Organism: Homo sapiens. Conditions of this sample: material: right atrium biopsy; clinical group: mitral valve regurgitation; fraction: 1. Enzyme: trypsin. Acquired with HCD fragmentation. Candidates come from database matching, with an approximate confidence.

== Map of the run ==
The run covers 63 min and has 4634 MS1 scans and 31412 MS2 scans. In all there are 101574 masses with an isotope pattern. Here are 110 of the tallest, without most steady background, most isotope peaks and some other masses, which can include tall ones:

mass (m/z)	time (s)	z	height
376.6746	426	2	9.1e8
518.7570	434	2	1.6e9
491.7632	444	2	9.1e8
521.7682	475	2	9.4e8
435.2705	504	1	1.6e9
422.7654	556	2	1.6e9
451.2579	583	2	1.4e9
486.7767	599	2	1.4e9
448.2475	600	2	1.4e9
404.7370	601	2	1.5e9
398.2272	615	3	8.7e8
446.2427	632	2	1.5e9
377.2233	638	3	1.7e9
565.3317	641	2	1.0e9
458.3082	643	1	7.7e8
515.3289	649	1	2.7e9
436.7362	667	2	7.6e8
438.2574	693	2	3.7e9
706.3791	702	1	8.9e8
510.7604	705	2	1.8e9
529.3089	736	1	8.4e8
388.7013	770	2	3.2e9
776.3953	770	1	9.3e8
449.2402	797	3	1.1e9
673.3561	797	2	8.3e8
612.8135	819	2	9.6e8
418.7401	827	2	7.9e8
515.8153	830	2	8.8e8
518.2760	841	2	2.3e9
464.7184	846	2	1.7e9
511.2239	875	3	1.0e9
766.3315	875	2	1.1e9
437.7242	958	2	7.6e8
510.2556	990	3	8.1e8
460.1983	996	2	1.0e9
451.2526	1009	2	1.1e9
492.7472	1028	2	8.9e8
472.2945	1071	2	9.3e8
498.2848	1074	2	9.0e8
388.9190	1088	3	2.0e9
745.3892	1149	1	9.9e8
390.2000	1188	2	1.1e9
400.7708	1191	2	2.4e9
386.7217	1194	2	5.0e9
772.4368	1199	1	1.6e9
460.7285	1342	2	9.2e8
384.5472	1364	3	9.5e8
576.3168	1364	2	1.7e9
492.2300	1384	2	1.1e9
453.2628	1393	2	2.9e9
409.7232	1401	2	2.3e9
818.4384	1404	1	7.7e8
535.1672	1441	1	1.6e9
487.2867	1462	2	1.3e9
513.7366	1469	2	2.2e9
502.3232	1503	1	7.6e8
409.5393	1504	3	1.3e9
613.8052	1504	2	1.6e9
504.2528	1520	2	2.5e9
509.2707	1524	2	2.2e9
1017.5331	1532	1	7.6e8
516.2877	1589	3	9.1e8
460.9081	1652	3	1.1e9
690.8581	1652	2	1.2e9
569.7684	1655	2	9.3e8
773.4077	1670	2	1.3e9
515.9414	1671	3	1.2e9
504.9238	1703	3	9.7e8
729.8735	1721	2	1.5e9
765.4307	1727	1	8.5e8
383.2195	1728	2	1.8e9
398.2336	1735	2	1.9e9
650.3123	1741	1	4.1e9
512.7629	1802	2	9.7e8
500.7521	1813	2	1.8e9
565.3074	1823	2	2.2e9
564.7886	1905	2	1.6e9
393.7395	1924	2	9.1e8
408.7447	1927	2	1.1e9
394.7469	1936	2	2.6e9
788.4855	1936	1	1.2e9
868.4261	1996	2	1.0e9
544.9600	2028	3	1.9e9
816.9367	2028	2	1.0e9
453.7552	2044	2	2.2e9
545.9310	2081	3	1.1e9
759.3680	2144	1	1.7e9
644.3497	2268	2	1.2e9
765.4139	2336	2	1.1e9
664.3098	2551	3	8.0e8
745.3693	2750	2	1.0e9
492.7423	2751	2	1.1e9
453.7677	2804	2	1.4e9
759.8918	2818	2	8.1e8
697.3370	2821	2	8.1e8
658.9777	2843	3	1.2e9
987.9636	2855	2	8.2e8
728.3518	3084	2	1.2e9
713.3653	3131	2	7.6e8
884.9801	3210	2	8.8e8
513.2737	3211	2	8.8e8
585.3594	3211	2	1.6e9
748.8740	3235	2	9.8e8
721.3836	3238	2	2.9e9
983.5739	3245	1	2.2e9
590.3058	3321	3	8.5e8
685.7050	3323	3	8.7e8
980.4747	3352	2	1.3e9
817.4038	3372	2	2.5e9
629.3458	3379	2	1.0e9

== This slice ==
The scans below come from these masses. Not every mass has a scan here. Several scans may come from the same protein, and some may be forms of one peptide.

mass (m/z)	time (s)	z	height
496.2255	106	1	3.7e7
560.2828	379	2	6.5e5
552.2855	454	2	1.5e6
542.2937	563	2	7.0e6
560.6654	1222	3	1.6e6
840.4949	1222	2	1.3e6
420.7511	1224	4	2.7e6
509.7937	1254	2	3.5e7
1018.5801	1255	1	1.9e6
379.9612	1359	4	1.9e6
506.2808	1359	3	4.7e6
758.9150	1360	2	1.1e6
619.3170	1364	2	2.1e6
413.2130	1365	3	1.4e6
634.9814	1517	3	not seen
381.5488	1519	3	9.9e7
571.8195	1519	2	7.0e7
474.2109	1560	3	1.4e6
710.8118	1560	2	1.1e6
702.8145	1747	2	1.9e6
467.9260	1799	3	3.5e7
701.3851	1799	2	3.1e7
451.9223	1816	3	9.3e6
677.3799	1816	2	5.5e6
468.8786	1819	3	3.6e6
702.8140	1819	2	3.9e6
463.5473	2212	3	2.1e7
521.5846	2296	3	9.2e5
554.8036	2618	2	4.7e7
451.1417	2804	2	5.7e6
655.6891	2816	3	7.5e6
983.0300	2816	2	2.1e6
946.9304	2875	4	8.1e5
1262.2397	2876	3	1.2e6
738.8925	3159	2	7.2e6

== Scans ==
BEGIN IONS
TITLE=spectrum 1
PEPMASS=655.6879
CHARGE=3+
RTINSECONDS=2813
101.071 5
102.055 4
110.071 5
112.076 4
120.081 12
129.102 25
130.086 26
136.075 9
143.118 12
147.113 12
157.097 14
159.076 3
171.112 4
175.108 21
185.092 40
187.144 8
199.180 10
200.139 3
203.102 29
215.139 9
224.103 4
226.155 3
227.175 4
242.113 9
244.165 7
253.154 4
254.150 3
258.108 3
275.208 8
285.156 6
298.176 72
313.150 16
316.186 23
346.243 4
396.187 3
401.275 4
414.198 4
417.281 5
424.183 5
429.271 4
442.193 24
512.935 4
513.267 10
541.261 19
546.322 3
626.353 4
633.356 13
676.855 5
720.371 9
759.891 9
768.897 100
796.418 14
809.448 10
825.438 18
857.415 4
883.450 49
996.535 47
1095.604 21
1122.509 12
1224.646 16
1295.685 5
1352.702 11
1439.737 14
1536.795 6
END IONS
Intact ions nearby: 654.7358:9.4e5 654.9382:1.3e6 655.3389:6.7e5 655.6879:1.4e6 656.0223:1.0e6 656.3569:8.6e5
First choice: TTLLPSGAEVLSYSEAAKK
Probability: 0.99
Fragment ions: [(102.055, "imm. E"), (129.102, "y1-H2O"), (130.086, "y1-NH3"), (136.075, "imm. Y"), (147.113, "y1"), (175.108, "a2"), (185.092, "b2-H2O"), (187.144, "internal TL-CO"), (199.180, "internal LL-CO"), (200.139, "internal AK"), (203.102, "b2"), (215.139, "internal TL"), (224.103, "internal PSG-H2O"), (227.175, "internal LL"), (242.113, "internal PSG"), (258.108, "internal GAE"), (275.208, "y2"), (298.176, "b3-H2O"), (313.150, "internal PSGA"), (316.186, "b3"), (346.243, "y3"), (401.275, "a4"), (417.281, "y4"), (429.271, "b4"), (442.193, "internal PSGAE"), (541.261, "internal PSGAEV"), (546.322, "y5"), (633.356, "y6"), (676.855, "y13^2+"), (720.371, "y14^2+"), (759.891, "y15-H2O^2+"), (768.897, "y15^2+"), (796.418, "y7"), (825.438, "y16^2+"), (883.450, "y8"), (996.535, "y9"), (1095.604, "y10"), (1224.646, "y11"), (1295.685, "y12"), (1352.702, "y13"), (1439.737, "y14"), (1536.795, "y15")]

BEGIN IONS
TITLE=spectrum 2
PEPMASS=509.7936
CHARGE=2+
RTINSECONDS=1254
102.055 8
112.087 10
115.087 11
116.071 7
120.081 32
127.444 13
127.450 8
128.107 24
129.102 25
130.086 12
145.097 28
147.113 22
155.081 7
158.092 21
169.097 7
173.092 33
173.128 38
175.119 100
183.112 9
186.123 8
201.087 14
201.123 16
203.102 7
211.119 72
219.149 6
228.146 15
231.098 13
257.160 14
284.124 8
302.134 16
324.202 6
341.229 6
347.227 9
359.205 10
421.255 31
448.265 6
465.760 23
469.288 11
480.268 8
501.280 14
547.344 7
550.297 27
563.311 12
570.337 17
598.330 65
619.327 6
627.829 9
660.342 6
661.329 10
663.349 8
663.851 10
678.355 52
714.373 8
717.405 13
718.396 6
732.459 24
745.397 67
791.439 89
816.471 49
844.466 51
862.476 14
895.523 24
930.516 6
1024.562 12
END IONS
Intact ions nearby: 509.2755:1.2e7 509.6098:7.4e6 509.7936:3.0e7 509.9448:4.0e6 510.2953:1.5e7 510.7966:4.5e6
First choice: ARIQEFVR
Probability: 0.99
Fragment ions: [(102.055, "imm. E"), (112.087, "imm. R-NH3"), (120.081, "imm. F"), (158.092, "y1-NH3"), (175.119, "y1"), (211.119, "b2-NH3"), (228.146, "b2"), (257.160, "y2-NH3"), (324.202, "b3-NH3"), (341.229, "b3"), (421.255, "y3"), (465.760, "y7-NH3^2+"), (469.288, "b4"), (501.280, "precursor-NH3^2+"), (550.297, "y4"), (570.337, "a5"), (598.330, "b5"), (660.342, "y5-H2O"), (661.329, "y5-NH3"), (678.355, "y5"), (717.405, "a6"), (745.397, "b6"), (791.439, "y6"), (816.471, "a7"), (844.466, "b7"), (930.516, "y7-NH3")]

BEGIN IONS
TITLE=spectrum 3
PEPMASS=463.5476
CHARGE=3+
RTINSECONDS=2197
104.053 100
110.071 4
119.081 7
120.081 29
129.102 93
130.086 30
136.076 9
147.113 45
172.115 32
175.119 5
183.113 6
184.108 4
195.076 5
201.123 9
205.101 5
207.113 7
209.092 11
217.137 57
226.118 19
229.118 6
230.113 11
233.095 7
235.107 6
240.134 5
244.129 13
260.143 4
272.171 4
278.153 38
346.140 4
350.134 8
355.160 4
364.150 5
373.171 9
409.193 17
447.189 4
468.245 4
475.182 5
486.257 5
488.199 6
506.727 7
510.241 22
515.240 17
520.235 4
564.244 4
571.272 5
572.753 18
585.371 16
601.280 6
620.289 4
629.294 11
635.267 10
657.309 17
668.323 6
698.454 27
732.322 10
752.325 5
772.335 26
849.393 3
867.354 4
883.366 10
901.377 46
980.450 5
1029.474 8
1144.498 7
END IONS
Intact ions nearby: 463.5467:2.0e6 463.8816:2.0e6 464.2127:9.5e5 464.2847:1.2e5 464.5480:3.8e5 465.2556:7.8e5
First choice: MLDKEDFTMMK
Probability: 0.99
Fragment ions: [(104.053, "imm. M"), (120.081, "imm. F"), (129.102, "y1-H2O"), (130.086, "y1-NH3"), (147.113, "y1"), (201.123, "internal LD-CO"), (205.101, "y3^2+"), (217.137, "a2"), (229.118, "internal LD"), (233.095, "internal TM"), (244.129, "internal DK"), (260.143, "y2-H2O"), (278.153, "y2"), (346.140, "internal DFT-H2O"), (355.160, "internal DKE-H2O"), (364.150, "internal DFT"), (373.171, "internal DKE"), (409.193, "y3"), (486.257, "internal LDKE"), (488.199, "internal DKED"), (506.727, "y8-NH3^2+"), (510.241, "y4"), (515.240, "y8^2+"), (564.244, "y9-NH3^2+"), (572.753, "y9^2+"), (620.289, "y10-H2O^2+"), (629.294, "y10^2+"), (657.309, "y5"), (732.322, "b6"), (772.335, "y6"), (883.366, "y7-H2O"), (901.377, "y7"), (1029.474, "y8"), (1144.498, "y9")]

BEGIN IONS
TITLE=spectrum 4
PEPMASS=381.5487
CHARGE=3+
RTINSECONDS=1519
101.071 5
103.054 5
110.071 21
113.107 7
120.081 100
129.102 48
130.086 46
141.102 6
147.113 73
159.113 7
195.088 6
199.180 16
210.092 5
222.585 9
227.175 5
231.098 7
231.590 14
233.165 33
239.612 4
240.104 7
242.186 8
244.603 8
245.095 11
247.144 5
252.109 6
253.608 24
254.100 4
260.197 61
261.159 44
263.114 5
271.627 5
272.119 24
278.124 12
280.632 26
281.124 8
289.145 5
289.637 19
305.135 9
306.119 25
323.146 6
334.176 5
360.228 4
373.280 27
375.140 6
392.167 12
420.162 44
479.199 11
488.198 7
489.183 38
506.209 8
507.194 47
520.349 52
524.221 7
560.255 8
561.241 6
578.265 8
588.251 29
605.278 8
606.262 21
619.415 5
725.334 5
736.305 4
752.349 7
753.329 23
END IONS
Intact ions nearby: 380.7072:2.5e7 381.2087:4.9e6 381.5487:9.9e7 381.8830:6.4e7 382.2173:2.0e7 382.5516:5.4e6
First choice: QGHNSVFLIK
Probability: 0.99
Fragment ions: [(101.071, "a1"), (110.071, "imm. H"), (120.081, "imm. F"), (129.102, "y1-H2O"), (130.086, "y1-NH3"), (147.113, "y1"), (195.088, "internal GH"), (199.180, "internal LI-CO"), (210.092, "b4-H2O^2+"), (227.175, "internal LI"), (233.165, "internal FL-CO"), (242.186, "y2-H2O"), (247.144, "internal VF"), (252.109, "internal HN"), (253.608, "b5-H2O^2+"), (254.100, "b5-NH3^2+"), (260.197, "y2"), (261.159, "internal FL"), (305.135, "b3-H2O"), (306.119, "b3-NH3"), (323.146, "b3"), (334.176, "internal SVF"), (360.228, "internal VFL"), (373.280, "y3"), (420.162, "b4-NH3"), (506.209, "b5-H2O"), (507.194, "b5-NH3"), (520.349, "y4"), (524.221, "b5"), (605.278, "b6-H2O"), (606.262, "b6-NH3"), (619.415, "y5"), (752.349, "b7-H2O"), (753.329, "b7-NH3")]

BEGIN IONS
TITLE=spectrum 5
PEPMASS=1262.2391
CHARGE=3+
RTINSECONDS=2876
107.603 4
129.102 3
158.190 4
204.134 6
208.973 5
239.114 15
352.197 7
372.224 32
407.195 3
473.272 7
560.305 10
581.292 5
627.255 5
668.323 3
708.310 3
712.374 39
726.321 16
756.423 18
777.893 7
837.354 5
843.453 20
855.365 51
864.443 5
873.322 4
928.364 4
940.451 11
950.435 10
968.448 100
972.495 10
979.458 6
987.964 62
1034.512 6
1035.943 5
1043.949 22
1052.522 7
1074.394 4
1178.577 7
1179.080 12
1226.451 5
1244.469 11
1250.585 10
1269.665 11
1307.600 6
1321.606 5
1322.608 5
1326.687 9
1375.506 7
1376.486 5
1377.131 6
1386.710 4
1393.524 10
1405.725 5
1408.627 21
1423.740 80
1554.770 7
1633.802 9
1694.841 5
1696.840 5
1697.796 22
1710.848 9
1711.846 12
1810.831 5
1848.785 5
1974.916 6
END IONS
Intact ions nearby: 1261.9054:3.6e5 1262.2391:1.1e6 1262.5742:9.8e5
First choice: THLC[Carbamidomethyl]DVEIPGQGPM[Oxidation]C[Carbamidomethyl]ESNSTMPGPSLESPVSTPAGK picked at isotope +1
Probability: 0.90
Fragment ions: [(129.102, "y1-H2O"), (204.134, "y2"), (239.114, "b2"), (352.197, "b3"), (372.224, "y4"), (473.272, "y5"), (560.305, "y6"), (581.292, "internal PGPSLE"), (627.255, "b5"), (708.310, "b6-H2O"), (712.374, "y15^2+"), (726.321, "b6"), (756.423, "y8"), (777.893, "y16^2+"), (837.354, "b7-H2O"), (843.453, "y9"), (855.365, "b7"), (940.451, "a8"), (950.435, "b8-H2O"), (968.448, "b8"), (972.495, "y10"), (1250.585, "b11"), (1269.665, "y13"), (1307.600, "b12"), (1326.687, "y14"), (1405.725, "y15-H2O"), (1408.627, "y28^2+"), (1423.740, "y15"), (1554.770, "y16")]

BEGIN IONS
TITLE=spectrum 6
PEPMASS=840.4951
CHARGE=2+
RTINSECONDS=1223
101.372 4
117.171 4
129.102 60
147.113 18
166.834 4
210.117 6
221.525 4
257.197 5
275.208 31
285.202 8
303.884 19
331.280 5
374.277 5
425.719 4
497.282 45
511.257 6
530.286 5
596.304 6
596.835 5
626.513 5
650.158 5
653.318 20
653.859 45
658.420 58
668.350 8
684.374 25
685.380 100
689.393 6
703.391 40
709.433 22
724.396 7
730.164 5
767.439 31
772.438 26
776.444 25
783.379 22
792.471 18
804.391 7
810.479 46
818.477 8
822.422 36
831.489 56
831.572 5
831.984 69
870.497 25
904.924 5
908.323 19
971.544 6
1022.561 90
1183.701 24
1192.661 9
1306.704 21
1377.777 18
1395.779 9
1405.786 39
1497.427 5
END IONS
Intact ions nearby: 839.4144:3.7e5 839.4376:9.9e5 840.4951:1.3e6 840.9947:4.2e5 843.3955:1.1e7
First choice: RKPDIVTPN[Deamidated]GLNVKK
Probability: 0.99
Fragment ions: [(129.102, "y1-H2O"), (147.113, "y1"), (257.197, "y2-H2O"), (275.208, "y2"), (285.202, "b2"), (374.277, "y3"), (497.282, "b4"), (596.304, "internal PN[Deamidated]GLNV"), (596.835, "b11^2+"), (653.859, "b12^2+"), (658.420, "y6"), (689.393, "y13-H2O^2+"), (703.391, "b13^2+"), (709.433, "b6"), (767.439, "b14^2+"), (792.471, "b7-H2O"), (810.479, "b7"), (831.489, "precursor-H2O^2+"), (831.984, "precursor-NH3^2+"), (870.497, "y8"), (971.544, "y9"), (1022.561, "b9"), (1183.701, "y11"), (1192.661, "b11"), (1306.704, "b12"), (1377.777, "y13-H2O"), (1395.779, "y13"), (1405.786, "b13")]

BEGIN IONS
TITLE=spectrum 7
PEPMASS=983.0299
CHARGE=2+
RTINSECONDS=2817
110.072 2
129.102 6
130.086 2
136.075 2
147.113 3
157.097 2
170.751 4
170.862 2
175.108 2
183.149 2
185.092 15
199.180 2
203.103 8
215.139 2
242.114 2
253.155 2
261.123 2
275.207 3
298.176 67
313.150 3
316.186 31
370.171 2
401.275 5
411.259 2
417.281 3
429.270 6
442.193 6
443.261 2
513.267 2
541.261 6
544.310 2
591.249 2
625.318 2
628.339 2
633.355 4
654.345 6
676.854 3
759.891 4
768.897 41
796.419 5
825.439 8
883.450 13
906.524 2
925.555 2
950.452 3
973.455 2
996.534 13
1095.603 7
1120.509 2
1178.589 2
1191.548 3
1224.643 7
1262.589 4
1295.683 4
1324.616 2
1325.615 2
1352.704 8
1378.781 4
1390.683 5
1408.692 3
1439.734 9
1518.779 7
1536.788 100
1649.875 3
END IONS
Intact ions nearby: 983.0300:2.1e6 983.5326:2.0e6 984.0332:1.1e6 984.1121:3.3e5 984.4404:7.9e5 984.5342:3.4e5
The same neutral mass as scan 1, in a different charge state and at about the same time. Shared peaks include that scan's y11, y12, y13, y13^2+, y14, y15, y15^2+ and y16^2+.
First choice: TTLLPSGAEVLSYSEAAKK
Probability: 0.99
Fragment ions: [(129.102, "y1-H2O"), (130.086, "y1-NH3"), (136.075, "imm. Y"), (147.113, "y1"), (175.108, "a2"), (185.092, "b2-H2O"), (203.103, "b2"), (215.139, "internal TL"), (242.114, "internal PSG"), (275.207, "y2"), (298.176, "b3-H2O"), (313.150, "internal PSGA"), (316.186, "b3"), (401.275, "a4"), (411.259, "b4-H2O"), (417.281, "y4"), (429.270, "b4"), (442.193, "internal PSGAE"), (541.261, "internal PSGAEV"), (633.355, "y6"), (676.854, "y13^2+"), (759.891, "y15-H2O^2+"), (768.897, "y15^2+"), (796.419, "y7"), (825.439, "y16^2+"), (883.450, "y8"), (996.534, "y9"), (1095.603, "y10"), (1224.643, "y11"), (1295.683, "y12"), (1352.704, "y13"), (1439.734, "y14"), (1518.779, "y15-H2O"), (1536.788, "y15"), (1649.875, "y16")]

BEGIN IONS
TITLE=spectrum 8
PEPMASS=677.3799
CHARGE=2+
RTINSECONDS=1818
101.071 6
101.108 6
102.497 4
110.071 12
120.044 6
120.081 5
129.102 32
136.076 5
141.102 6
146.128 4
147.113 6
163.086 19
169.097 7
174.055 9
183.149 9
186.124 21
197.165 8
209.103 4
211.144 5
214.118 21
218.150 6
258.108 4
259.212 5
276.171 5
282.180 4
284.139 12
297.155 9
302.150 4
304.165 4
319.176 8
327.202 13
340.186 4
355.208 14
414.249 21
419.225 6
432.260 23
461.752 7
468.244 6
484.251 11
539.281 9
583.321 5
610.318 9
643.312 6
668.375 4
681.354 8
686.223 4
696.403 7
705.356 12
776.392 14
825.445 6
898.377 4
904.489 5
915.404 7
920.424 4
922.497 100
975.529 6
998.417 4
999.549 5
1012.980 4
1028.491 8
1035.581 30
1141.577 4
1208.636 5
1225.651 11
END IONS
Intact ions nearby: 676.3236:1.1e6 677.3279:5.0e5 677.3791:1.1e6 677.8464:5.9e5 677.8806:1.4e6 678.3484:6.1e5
First choice: KW[Trp->Kynurenin]LPELVEHAK
Probability: 0.90
Fragment ions: [(101.108, "a1"), (110.071, "imm. H"), (129.102, "y1-H2O"), (147.113, "y1"), (183.149, "internal LP-CO"), (209.103, "internal HA"), (211.144, "internal LP"), (218.150, "y2"), (276.171, "internal W[Trp->Kynurenin]L-CO"), (302.150, "b2-NH3"), (304.165, "internal W[Trp->Kynurenin]L"), (319.176, "b2"), (340.186, "internal LPE"), (355.208, "y3"), (414.249, "b3-H2O"), (432.260, "b3"), (461.752, "y8^2+"), (484.251, "y4"), (583.321, "y5"), (668.375, "precursor-H2O^2+"), (696.403, "y6"), (705.356, "internal PELVEH"), (825.445, "y7"), (904.489, "y8-H2O"), (922.497, "y8"), (999.549, "b8"), (1035.581, "y9"), (1208.636, "y10-NH3"), (1225.651, "y10")]

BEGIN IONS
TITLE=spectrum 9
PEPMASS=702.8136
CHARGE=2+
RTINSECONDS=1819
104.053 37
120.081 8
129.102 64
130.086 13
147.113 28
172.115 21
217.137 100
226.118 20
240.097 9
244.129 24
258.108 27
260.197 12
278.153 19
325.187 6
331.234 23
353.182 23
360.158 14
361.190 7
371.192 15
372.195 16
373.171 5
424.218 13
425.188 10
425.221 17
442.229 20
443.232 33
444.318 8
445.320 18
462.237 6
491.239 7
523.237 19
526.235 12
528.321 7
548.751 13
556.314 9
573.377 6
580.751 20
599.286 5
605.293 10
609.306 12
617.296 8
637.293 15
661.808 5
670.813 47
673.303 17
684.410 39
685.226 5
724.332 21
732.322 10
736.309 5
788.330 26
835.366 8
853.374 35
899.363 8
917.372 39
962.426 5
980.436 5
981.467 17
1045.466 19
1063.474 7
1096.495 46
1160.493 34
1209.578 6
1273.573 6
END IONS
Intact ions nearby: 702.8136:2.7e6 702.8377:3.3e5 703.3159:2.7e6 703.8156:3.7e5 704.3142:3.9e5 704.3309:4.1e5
Relative to scan 3, this peptide measures about 15.99 Da heavier. The peaks in common include scan 3's b6, y1 and y2. Moved by the same mass: scan 3's y3 to 425.188, y4 to 526.235, y5 to 673.303, y6 to 788.330, y7 to 917.372.
First choice: MLDKEDFTM[Oxidation]MK
Probability: 0.90
Other possibilities: MLDKEDFTMM[Oxidation]K - 0.05
Positional isomers that this scan does not fully resolve.
Fragment ions under the best match: [(104.053, "imm. M"), (120.081, "imm. F"), (129.102, "y1-H2O"), (130.086, "y1-NH3"), (147.113, "y1"), (217.137, "a2"), (244.129, "internal DK"), (278.153, "y2"), (360.158, "b3"), (361.190, "y3-CH4SO"), (373.171, "internal DKE"), (425.188, "y3"), (462.237, "y4-CH4SO"), (491.239, "y8-CH4SO^2+"), (523.237, "y8^2+"), (526.235, "y4"), (548.751, "y9-CH4SO^2+"), (580.751, "y9^2+"), (599.286, "b5-H2O"), (605.293, "y10-CH4SO^2+"), (609.306, "y5-CH4SO"), (617.296, "b5"), (637.293, "y10^2+"), (670.813, "precursor-CH4SO^2+"), (673.303, "y5"), (724.332, "y6-CH4SO"), (732.322, "b6"), (788.330, "y6"), (853.374, "y7-CH4SO"), (899.363, "y7-H2O"), (917.372, "y7"), (962.426, "b8-H2O"), (980.436, "b8"), (981.467, "y8-CH4SO"), (1045.466, "y8"), (1063.474, "b9-CH4SO"), (1096.495, "y9-CH4SO"), (1160.493, "y9"), (1209.578, "y10-CH4SO"), (1273.573, "y10")]

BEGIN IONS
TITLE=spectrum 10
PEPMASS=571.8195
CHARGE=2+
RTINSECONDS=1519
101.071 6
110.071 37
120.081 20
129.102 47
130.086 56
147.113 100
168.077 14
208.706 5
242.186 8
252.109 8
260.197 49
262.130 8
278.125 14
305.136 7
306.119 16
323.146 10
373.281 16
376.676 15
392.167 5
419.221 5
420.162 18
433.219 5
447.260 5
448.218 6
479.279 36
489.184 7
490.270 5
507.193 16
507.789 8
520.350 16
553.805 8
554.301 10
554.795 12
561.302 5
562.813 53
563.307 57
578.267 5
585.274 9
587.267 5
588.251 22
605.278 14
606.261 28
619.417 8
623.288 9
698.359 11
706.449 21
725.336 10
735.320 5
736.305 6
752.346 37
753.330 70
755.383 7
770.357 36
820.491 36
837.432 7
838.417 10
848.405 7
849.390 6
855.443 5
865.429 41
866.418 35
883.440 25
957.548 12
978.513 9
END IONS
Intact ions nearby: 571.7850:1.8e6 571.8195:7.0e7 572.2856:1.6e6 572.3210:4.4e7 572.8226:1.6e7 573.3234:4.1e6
Same neutral mass as scan 4, in a different charge state and at about the same time. Recurring here: scan 4's b3, y1, y2, y3, y4 and y5.
First choice: QGHNSVFLIK
Probability: 0.99
Fragment ions: [(101.071, "a1"), (110.071, "imm. H"), (120.081, "imm. F"), (129.102, "y1-H2O"), (130.086, "y1-NH3"), (147.113, "y1"), (168.077, "b2-H2O"), (242.186, "y2-H2O"), (252.109, "internal HN"), (260.197, "y2"), (305.136, "b3-H2O"), (306.119, "b3-NH3"), (323.146, "b3"), (373.281, "y3"), (376.676, "b7-H2O^2+"), (420.162, "b4-NH3"), (433.219, "b8-H2O^2+"), (447.260, "internal SVFL"), (448.218, "internal NSVF"), (479.279, "y8^2+"), (507.193, "b5-NH3"), (507.789, "y9^2+"), (520.350, "y4"), (562.813, "precursor-H2O^2+"), (563.307, "precursor-NH3^2+"), (605.278, "b6-H2O"), (606.261, "b6-NH3"), (619.417, "y5"), (623.288, "b6"), (706.449, "y6"), (752.346, "b7-H2O"), (753.330, "b7-NH3"), (770.357, "b7"), (820.491, "y7"), (855.443, "a8"), (865.429, "b8-H2O"), (866.418, "b8-NH3"), (883.440, "b8"), (957.548, "y8"), (978.513, "b9-H2O")]

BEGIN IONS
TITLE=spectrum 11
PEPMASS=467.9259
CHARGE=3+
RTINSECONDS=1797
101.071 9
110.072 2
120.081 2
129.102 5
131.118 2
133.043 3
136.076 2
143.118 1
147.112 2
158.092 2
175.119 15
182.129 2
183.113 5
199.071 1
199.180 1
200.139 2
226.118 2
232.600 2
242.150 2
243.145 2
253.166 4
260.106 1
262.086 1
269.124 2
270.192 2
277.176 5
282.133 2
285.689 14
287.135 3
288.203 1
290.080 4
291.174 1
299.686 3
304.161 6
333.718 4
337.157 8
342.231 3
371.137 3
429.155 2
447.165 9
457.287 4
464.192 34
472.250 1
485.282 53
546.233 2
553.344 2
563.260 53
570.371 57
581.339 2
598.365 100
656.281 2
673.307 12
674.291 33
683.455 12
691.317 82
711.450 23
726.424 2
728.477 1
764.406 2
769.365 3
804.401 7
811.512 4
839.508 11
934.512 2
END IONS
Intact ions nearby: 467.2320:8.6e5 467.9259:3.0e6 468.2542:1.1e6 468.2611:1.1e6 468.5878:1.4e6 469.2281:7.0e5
First choice: IRTNLLQVC[Carbamidomethyl]ER
Probability: 0.99
Fragment ions: [(101.071, "imm. Q"), (133.043, "imm. C(cam)"), (158.092, "y1-NH3"), (175.119, "y1"), (232.600, "y3^2+"), (242.150, "internal LQ"), (243.145, "b4^2+"), (253.166, "b2-NH3"), (260.106, "internal VC[Carbamidomethyl]"), (262.086, "internal C[Carbamidomethyl]E-CO"), (270.192, "b2"), (282.133, "y4^2+"), (287.135, "y2-NH3"), (290.080, "internal C[Carbamidomethyl]E"), (291.174, "b5-NH3^2+"), (299.686, "b5^2+"), (304.161, "y2"), (337.157, "y5-H2O^2+"), (447.165, "y3-NH3"), (457.287, "a4"), (464.192, "y3"), (485.282, "b4"), (546.233, "y4-NH3"), (563.260, "y4"), (570.371, "a5"), (581.339, "b5-NH3"), (598.365, "b5"), (673.307, "y5-H2O"), (674.291, "y5-NH3"), (683.455, "a6"), (691.317, "y5"), (711.450, "b6"), (804.401, "y6"), (811.512, "a7"), (839.508, "b7")]

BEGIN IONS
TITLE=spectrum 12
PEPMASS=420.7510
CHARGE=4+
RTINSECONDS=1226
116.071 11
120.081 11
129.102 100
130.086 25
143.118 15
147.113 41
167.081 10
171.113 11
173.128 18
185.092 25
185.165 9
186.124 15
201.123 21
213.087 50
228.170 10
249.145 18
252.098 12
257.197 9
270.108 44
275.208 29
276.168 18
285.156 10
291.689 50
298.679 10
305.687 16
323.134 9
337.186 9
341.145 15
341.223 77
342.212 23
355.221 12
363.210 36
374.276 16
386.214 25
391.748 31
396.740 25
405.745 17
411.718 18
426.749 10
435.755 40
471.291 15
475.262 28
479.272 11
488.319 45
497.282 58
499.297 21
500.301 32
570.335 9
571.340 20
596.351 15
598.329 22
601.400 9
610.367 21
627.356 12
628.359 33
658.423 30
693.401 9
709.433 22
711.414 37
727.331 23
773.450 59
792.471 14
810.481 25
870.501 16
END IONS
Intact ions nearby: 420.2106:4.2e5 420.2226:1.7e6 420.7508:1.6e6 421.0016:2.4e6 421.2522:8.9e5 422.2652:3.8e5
The same neutral mass as scan 6, at another charge and at about the same time. Recurring here: scan 6's b4, b6, b7, y1, y2, y3, y6 and y8.
First choice: RKPDIVTPN[Deamidated]GLNVKK
Probability: 0.99
Fragment ions: [(129.102, "y1-H2O"), (130.086, "y1-NH3"), (147.113, "y1"), (249.145, "b4^2+"), (257.197, "y2-H2O"), (270.108, "internal PN[Deamidated]G"), (275.208, "y2"), (285.156, "internal GLN"), (305.687, "b5^2+"), (342.212, "internal NVK"), (355.221, "b6^2+"), (374.276, "y3"), (396.740, "b7-H2O^2+"), (405.745, "b7^2+"), (435.755, "y8^2+"), (471.291, "y4-NH3"), (479.272, "b4-H2O"), (488.319, "y4"), (497.282, "b4"), (601.400, "y5"), (610.367, "b5"), (658.423, "y6"), (709.433, "b6"), (773.450, "y7"), (792.471, "b7-H2O"), (810.481, "b7"), (870.501, "y8")]

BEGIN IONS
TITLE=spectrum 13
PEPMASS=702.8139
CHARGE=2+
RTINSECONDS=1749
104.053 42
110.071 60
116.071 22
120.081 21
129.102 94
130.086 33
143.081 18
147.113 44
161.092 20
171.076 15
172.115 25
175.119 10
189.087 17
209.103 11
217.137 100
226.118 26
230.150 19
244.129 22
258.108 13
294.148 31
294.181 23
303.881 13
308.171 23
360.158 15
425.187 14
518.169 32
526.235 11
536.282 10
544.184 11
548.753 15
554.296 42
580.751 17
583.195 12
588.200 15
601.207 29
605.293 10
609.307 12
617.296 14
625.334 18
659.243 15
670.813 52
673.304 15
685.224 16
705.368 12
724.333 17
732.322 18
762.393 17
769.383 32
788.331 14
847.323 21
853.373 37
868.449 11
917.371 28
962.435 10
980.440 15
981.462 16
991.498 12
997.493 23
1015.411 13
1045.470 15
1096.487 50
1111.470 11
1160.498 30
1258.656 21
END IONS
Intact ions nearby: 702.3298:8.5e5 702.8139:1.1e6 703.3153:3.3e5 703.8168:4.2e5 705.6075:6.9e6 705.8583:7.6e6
Same precursor as scan 9. A modification may sit on another residue here, which would move the fragments between the two sites. Recurring here: scan 9's y3, y4, y5, y6, y7, y8, y9 and y9^2+.
First choice: MLDKEDFTMM[Oxidation]K
Probability: 0.98
Fragment ions: [(104.053, "imm. M"), (120.081, "imm. F"), (129.102, "y1-H2O"), (130.086, "y1-NH3"), (147.113, "y1"), (217.137, "a2"), (230.150, "y2-CH4SO"), (294.148, "y2"), (360.158, "b3"), (425.187, "y3"), (526.235, "y4"), (548.753, "y9-CH4SO^2+"), (580.751, "y9^2+"), (609.307, "y5-CH4SO"), (617.296, "b5"), (670.813, "precursor-CH4SO^2+"), (673.304, "y5"), (724.333, "y6-CH4SO"), (732.322, "b6"), (788.331, "y6"), (853.373, "y7-CH4SO"), (917.371, "y7"), (962.435, "b8-H2O"), (980.440, "b8"), (1045.470, "y8"), (1111.470, "b9"), (1160.498, "y9")]

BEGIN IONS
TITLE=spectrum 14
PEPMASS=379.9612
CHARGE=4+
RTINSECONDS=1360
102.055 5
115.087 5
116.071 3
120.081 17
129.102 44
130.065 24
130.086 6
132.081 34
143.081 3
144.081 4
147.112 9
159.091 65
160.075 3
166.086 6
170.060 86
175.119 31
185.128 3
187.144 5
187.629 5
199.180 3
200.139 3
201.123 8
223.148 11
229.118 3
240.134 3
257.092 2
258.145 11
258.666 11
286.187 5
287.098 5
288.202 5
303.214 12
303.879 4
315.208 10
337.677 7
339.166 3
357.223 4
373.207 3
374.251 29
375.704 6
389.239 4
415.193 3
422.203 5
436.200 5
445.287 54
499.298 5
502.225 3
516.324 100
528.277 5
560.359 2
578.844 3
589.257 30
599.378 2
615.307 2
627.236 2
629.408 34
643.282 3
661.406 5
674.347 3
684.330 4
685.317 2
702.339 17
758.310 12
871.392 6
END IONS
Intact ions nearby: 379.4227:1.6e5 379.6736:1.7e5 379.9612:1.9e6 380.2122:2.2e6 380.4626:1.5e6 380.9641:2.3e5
First choice: WSSKGNDIIAAAKR
Probability: 0.99
Fragment ions: [(115.087, "internal AA-CO"), (143.081, "internal AA"), (159.091, "imm. W"), (175.119, "y1"), (185.128, "internal IA"), (187.629, "y3^2+"), (200.139, "internal AK"), (201.123, "internal DI-CO"), (223.148, "y4^2+"), (229.118, "internal DI"), (258.666, "y5^2+"), (286.187, "y2-NH3"), (287.098, "internal GND"), (303.214, "y2"), (315.208, "y6^2+"), (357.223, "y3-NH3"), (374.251, "y3"), (375.704, "precursor-NH3^4+"), (415.193, "internal KGND"), (436.200, "b8-NH3^2+"), (445.287, "y4"), (499.298, "y5-NH3"), (516.324, "y5"), (578.844, "y11^2+"), (629.408, "y6"), (643.282, "b6-NH3"), (758.310, "b7-NH3"), (871.392, "b8-NH3")]

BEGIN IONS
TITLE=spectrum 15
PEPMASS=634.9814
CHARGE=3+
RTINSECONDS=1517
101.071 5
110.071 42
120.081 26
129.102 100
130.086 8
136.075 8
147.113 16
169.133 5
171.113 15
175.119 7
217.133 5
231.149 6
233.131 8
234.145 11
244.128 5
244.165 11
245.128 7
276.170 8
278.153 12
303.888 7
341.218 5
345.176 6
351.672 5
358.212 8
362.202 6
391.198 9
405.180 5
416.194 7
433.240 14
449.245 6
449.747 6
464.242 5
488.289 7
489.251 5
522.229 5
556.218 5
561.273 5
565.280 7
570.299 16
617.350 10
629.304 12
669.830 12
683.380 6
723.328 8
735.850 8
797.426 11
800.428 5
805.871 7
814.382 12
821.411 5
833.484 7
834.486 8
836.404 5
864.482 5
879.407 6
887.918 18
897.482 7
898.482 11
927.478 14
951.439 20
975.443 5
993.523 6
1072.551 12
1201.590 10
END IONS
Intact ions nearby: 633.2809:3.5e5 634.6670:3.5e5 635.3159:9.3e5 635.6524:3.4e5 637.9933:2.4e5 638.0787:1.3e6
First choice: KFSAMHEFQNLHAQSK
Probability: 0.99
Fragment ions: [(101.071, "imm. Q"), (110.071, "imm. H"), (120.081, "imm. F"), (129.102, "y1-H2O"), (130.086, "y1-NH3"), (147.113, "y1"), (234.145, "y2"), (276.170, "b2"), (345.176, "y3-NH3"), (351.672, "b6^2+"), (362.202, "y3"), (416.194, "b7^2+"), (433.240, "y4"), (565.280, "b5"), (570.299, "y5"), (629.304, "precursor-NH3^3+"), (669.830, "y11^2+"), (683.380, "y6"), (735.850, "b12^2+"), (797.426, "y7"), (805.871, "y14-NH3^2+"), (814.382, "y14^2+"), (879.407, "y15-NH3^2+"), (887.918, "y15^2+"), (1072.551, "y9"), (1201.590, "y10")]

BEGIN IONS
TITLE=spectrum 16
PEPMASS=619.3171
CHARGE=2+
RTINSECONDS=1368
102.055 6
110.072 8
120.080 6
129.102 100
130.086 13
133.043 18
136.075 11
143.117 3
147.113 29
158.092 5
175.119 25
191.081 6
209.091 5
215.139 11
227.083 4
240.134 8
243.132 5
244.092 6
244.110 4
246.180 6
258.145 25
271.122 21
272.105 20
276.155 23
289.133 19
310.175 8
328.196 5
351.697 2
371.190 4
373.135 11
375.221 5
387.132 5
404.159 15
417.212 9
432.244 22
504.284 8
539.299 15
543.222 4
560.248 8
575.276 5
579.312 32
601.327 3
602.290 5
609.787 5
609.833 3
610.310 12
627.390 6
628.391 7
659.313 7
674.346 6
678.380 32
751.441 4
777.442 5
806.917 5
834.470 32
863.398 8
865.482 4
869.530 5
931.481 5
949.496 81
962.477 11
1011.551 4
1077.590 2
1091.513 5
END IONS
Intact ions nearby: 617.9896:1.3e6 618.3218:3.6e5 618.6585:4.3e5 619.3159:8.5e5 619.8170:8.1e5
First choice: C[Carbamidomethyl]KDGVVFGVEK
Probability: 0.99
Fragment ions: [(102.055, "imm. E"), (120.080, "imm. F"), (129.102, "y1-H2O"), (130.086, "y1-NH3"), (133.043, "a1"), (147.113, "y1"), (258.145, "y2-H2O"), (271.122, "b2-H2O"), (272.105, "b2-NH3"), (276.155, "y2"), (289.133, "b2"), (371.190, "internal DGVV"), (375.221, "y3"), (387.132, "b3-NH3"), (404.159, "b3"), (432.244, "y4"), (539.299, "y10^2+"), (543.222, "b5-NH3"), (560.248, "b5"), (579.312, "y5"), (610.310, "precursor-H2O^2+"), (659.313, "b6"), (678.380, "y6"), (777.442, "y7"), (834.470, "y8"), (863.398, "b8"), (931.481, "y9-H2O"), (949.496, "y9"), (962.477, "b9"), (1077.590, "y10"), (1091.513, "b10")]

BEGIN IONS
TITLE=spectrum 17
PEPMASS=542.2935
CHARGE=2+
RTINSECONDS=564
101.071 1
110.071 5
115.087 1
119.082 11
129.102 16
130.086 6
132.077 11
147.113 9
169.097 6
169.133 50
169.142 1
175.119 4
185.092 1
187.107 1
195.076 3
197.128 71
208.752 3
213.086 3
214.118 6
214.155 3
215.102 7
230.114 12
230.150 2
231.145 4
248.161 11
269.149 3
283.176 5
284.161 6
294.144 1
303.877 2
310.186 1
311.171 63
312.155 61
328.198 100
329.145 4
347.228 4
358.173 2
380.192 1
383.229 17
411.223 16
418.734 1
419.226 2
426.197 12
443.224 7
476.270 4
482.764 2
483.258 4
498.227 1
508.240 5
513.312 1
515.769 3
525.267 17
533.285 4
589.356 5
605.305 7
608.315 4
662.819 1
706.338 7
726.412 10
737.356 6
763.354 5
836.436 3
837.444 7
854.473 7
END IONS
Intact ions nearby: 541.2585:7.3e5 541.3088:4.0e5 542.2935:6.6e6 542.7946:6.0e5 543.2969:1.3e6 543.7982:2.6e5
First choice: TQQHLEVTK
Probability: 0.99
Fragment ions: [(101.071, "imm. Q"), (110.071, "imm. H"), (129.102, "y1-H2O"), (130.086, "y1-NH3"), (147.113, "y1"), (213.086, "b2-NH3"), (230.114, "b2"), (230.150, "y2-H2O"), (248.161, "y2"), (347.228, "y3"), (358.173, "b3"), (418.734, "y7-H2O^2+"), (419.226, "y7-NH3^2+"), (476.270, "y4"), (482.764, "y8-H2O^2+"), (483.258, "y8-NH3^2+"), (533.285, "precursor-H2O^2+"), (589.356, "y5"), (608.315, "b5"), (726.412, "y6"), (737.356, "b6"), (837.444, "y7-NH3"), (854.473, "y7")]

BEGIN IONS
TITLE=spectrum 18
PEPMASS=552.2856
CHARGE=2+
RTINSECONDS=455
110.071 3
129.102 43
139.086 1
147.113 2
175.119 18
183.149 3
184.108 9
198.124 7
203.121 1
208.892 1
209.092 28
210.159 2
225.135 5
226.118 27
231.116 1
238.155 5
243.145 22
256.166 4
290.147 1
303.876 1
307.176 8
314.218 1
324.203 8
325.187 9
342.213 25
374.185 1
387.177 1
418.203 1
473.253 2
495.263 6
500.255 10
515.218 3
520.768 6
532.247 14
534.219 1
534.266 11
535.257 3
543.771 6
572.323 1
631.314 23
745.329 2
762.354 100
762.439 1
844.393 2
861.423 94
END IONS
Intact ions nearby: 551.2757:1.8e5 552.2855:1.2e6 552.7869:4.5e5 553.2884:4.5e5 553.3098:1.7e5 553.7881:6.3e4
First choice: NKVMVNQDR
Probability: 0.99
Fragment ions: [(175.119, "y1"), (203.121, "internal VM-CO"), (225.135, "b2-H2O"), (226.118, "b2-NH3"), (231.116, "internal VM"), (243.145, "b2"), (290.147, "y2"), (314.218, "a3"), (324.203, "b3-H2O"), (325.187, "b3-NH3"), (342.213, "b3"), (418.203, "y3"), (473.253, "b4"), (495.263, "y8^2+"), (515.218, "y4-NH3"), (532.247, "y4"), (543.771, "precursor-NH3^2+"), (572.323, "b5"), (631.314, "y5"), (745.329, "y6-NH3"), (762.354, "y6"), (844.393, "y7-NH3"), (861.423, "y7")]

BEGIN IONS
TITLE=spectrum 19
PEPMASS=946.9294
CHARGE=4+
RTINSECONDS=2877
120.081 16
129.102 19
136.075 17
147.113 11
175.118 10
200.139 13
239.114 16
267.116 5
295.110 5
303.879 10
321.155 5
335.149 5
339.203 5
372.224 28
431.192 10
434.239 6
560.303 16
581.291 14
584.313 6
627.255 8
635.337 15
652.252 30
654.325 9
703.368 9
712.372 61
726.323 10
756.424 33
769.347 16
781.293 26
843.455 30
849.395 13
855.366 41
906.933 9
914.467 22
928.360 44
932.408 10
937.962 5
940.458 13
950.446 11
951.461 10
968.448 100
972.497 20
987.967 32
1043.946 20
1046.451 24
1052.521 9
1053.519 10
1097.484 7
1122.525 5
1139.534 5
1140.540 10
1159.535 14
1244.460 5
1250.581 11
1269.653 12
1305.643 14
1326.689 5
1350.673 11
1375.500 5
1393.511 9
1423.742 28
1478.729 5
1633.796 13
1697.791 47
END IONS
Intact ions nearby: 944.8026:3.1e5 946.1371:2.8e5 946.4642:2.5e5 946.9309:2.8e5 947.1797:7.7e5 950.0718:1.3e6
First choice: THLC[Carbamidomethyl]DVEIPGQGPM[Oxidation]C[Carbamidomethyl]ESNSTMPGPSLESPVSTPAGK picked at isotope +1
Probability: 0.50
Other possibilities: THLC[Carbamidomethyl]DVEIPGQGPMC[Carbamidomethyl]ESNSTM[Oxidation]PGPSLESPVSTPAGK picked at isotope +1 - 0.35
Positional isomers that this scan does not fully resolve.
Fragment ions under the best match: [(129.102, "y1-H2O"), (147.113, "y1"), (239.114, "b2"), (372.224, "y4"), (560.303, "y6"), (581.291, "internal PGPSLE"), (627.255, "b5"), (635.337, "y13^2+"), (703.368, "y15-H2O^2+"), (712.372, "y15^2+"), (726.323, "b6"), (756.424, "y8"), (843.455, "y9"), (855.366, "b7"), (940.458, "a8"), (950.446, "b8-H2O"), (968.448, "b8"), (972.497, "y10"), (1122.525, "b10"), (1250.581, "b11"), (1326.689, "y14"), (1423.742, "y15")]

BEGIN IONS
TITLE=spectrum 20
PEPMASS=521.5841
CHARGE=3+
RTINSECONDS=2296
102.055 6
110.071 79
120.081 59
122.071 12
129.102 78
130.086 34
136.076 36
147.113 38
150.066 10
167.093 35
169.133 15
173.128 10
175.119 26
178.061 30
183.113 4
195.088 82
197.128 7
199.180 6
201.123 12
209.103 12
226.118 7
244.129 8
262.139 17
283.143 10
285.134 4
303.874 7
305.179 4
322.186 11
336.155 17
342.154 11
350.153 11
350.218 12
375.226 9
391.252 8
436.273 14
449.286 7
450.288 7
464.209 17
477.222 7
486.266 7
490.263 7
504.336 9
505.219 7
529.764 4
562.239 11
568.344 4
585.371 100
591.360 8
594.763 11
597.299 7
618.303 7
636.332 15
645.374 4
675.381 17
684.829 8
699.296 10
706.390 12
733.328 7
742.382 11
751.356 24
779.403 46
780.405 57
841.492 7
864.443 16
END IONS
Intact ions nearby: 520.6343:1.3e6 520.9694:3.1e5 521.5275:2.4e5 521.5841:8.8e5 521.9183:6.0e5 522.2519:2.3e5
First choice: GHFYGHLDFNLDK
Probability: 0.99
Fragment ions: [(110.071, "imm. H"), (120.081, "imm. F"), (129.102, "y1-H2O"), (130.086, "y1-NH3"), (136.076, "imm. Y"), (147.113, "y1"), (167.093, "a2"), (195.088, "b2"), (244.129, "y2-H2O"), (262.139, "y2"), (285.134, "internal HF"), (342.154, "b3"), (350.153, "b6^2+"), (375.226, "y3"), (464.209, "b8^2+"), (477.222, "a4"), (505.219, "b4"), (529.764, "y9^2+"), (562.239, "b5"), (594.763, "b10^2+"), (636.332, "y5"), (684.829, "y11^2+"), (699.296, "b6"), (751.356, "y6"), (864.443, "y7")]
Another precursor seems to contribute: VLHVSENPVPLTVR [z=3] - y1 175.119, b3 350.218, b4 449.286, y5 585.371, b7 779.403

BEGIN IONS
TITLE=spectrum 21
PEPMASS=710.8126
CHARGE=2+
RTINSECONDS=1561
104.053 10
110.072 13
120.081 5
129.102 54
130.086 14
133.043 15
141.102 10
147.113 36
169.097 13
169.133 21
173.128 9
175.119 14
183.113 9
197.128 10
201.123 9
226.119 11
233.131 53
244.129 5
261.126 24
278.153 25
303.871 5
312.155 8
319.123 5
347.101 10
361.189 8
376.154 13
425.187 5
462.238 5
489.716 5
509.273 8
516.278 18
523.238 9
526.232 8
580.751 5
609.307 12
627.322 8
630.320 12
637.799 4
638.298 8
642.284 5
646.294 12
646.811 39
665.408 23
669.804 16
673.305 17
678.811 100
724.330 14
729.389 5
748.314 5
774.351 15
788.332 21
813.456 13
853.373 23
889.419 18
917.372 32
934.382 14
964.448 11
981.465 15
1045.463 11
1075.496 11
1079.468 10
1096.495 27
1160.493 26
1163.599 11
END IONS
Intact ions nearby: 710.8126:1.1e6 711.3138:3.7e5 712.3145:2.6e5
Compared with scan 13, this peptide measures about 16.00 Da heavier. Recurring here: scan 13's y3, y4, y5, y6, y7, y8, y9 and y9^2+. Moved by the same mass: that scan's b3 to 376.154, b6 to 748.314.
First choice: M[Oxidation]LDKEDFTM[Oxidation]MK
Probability: 0.95
Fragment ions: [(104.053, "imm. M"), (120.081, "imm. F"), (129.102, "y1-H2O"), (130.086, "y1-NH3"), (147.113, "y1"), (197.128, "b2-CH4SO"), (233.131, "a2"), (261.126, "b2"), (278.153, "y2"), (312.155, "b3-CH4SO"), (361.189, "y3-CH4SO"), (376.154, "b3"), (425.187, "y3"), (462.238, "y4-CH4SO"), (489.716, "b8-H2O^2+"), (523.238, "y8^2+"), (526.232, "y4"), (580.751, "y9^2+"), (609.307, "y5-CH4SO"), (673.305, "y5"), (678.811, "precursor-CH4SO^2+"), (724.330, "y6-CH4SO"), (748.314, "b6"), (788.332, "y6"), (853.373, "y7-CH4SO"), (917.372, "y7"), (981.465, "y8-CH4SO"), (1045.463, "y8"), (1079.468, "b9-CH4SO"), (1096.495, "y9-CH4SO"), (1160.493, "y9")]

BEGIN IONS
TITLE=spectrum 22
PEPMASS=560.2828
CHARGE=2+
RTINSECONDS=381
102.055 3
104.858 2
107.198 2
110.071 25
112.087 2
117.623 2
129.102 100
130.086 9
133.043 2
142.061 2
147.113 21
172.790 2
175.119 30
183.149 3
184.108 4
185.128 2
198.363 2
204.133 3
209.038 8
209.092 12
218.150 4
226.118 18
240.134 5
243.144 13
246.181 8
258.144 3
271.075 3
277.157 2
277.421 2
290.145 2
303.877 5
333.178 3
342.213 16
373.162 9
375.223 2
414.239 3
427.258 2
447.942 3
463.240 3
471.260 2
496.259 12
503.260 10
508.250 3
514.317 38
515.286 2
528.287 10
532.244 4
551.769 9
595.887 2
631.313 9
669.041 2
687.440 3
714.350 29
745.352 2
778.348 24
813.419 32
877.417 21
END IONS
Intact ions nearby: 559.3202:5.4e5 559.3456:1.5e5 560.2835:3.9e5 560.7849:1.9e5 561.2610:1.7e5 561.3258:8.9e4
Against scan 18, this peptide measures about 15.99 Da heavier. Shared peaks include scan 18's b2, b3, y1, y2, y4 and y5. Moved by the same mass, divided by the ion's charge: that scan's y6 to 778.348, y7 to 877.417, y8^2+ to 503.260.
First choice: NKVM[Oxidation]VNQDR
Probability: 0.99
Fragment ions: [(112.087, "imm. R-NH3"), (175.119, "y1"), (226.118, "b2-NH3"), (243.144, "b2"), (290.145, "y2"), (342.213, "b3"), (471.260, "y8-CH4SO^2+"), (503.260, "y8^2+"), (532.244, "y4"), (551.769, "precursor-NH3^2+"), (631.313, "y5"), (714.350, "y6-CH4SO"), (778.348, "y6"), (813.419, "y7-CH4SO"), (877.417, "y7")]

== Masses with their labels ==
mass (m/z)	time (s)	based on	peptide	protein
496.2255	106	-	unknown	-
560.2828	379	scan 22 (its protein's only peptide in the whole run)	NKVM[Oxidation]VNQDR	KIF21A (rests on one peptide)
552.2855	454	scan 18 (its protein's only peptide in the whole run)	NKVMVNQDR	KIF21A (rests on one peptide)
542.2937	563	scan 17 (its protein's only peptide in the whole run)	TQQHLEVTK	RUFY2 (rests on one peptide)
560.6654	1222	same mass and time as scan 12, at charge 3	RKPDIVTPN[Deamidated]GLNVKK	GYS1
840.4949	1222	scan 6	RKPDIVTPN[Deamidated]GLNVKK	GYS1
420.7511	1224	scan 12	RKPDIVTPN[Deamidated]GLNVKK	GYS1
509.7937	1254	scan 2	ARIQEFVR	GYS1
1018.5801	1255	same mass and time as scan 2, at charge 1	ARIQEFVR	GYS1
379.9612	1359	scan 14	WSSKGNDIIAAAKR	VCL
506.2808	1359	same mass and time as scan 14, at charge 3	WSSKGNDIIAAAKR	VCL
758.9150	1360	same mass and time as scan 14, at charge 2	WSSKGNDIIAAAKR	VCL
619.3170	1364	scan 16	C[Carbamidomethyl]KDGVVFGVEK	PSMA3
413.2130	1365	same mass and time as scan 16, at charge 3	C[Carbamidomethyl]KDGVVFGVEK	PSMA3
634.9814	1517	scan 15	KFSAMHEFQNLHAQSK	GYS1
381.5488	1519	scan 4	QGHNSVFLIK	HPX
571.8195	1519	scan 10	QGHNSVFLIK	HPX
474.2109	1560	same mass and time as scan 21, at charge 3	M[Oxidation]LDKEDFTM[Oxidation]MK	GYS1
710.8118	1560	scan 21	M[Oxidation]LDKEDFTM[Oxidation]MK	GYS1
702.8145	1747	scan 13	MLDKEDFTMM[Oxidation]K	GYS1
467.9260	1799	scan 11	IRTNLLQVC[Carbamidomethyl]ER	VCL
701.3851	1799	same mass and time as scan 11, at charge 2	IRTNLLQVC[Carbamidomethyl]ER	VCL
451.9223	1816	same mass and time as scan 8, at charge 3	KW[Trp->Kynurenin]LPELVEHAK	ALDH6A1
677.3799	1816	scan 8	KW[Trp->Kynurenin]LPELVEHAK	ALDH6A1
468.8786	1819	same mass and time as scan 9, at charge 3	MLDKEDFTM[Oxidation]MK (site uncertain)	GYS1
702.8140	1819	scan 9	MLDKEDFTM[Oxidation]MK (site uncertain)	GYS1
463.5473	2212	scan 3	MLDKEDFTMMK	GYS1
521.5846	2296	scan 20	GHFYGHLDFNLDK	GYS1
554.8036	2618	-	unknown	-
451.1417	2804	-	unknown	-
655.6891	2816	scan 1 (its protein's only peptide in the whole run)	TTLLPSGAEVLSYSEAAKK	STEAP4 (rests on one peptide)
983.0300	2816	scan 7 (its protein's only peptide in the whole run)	TTLLPSGAEVLSYSEAAKK	STEAP4 (rests on one peptide)
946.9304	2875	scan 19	THLC[Carbamidomethyl]DVEIPGQGPM[Oxidation]C[Carbamidomethyl]ESNSTMPGPSLESPVSTPAGK picked at isotope +1 (site uncertain)	NIT1
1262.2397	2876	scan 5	THLC[Carbamidomethyl]DVEIPGQGPM[Oxidation]C[Carbamidomethyl]ESNSTMPGPSLESPVSTPAGK picked at isotope +1	NIT1
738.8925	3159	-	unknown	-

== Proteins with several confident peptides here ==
- Scans 2, 3, 6, 9, 12, 13, 15, 20 and 21: 5 peptides of Glycogen [starch] synthase, muscle (GYS1, P13807). These scans cover residues 272-322 and 419-429 of its 737 residues.
- Scans 11 and 14: 2 peptides of Vinculin (VCL, P18206). These scans cover residues 980-993 and 1045-1055 of its 1134 residues.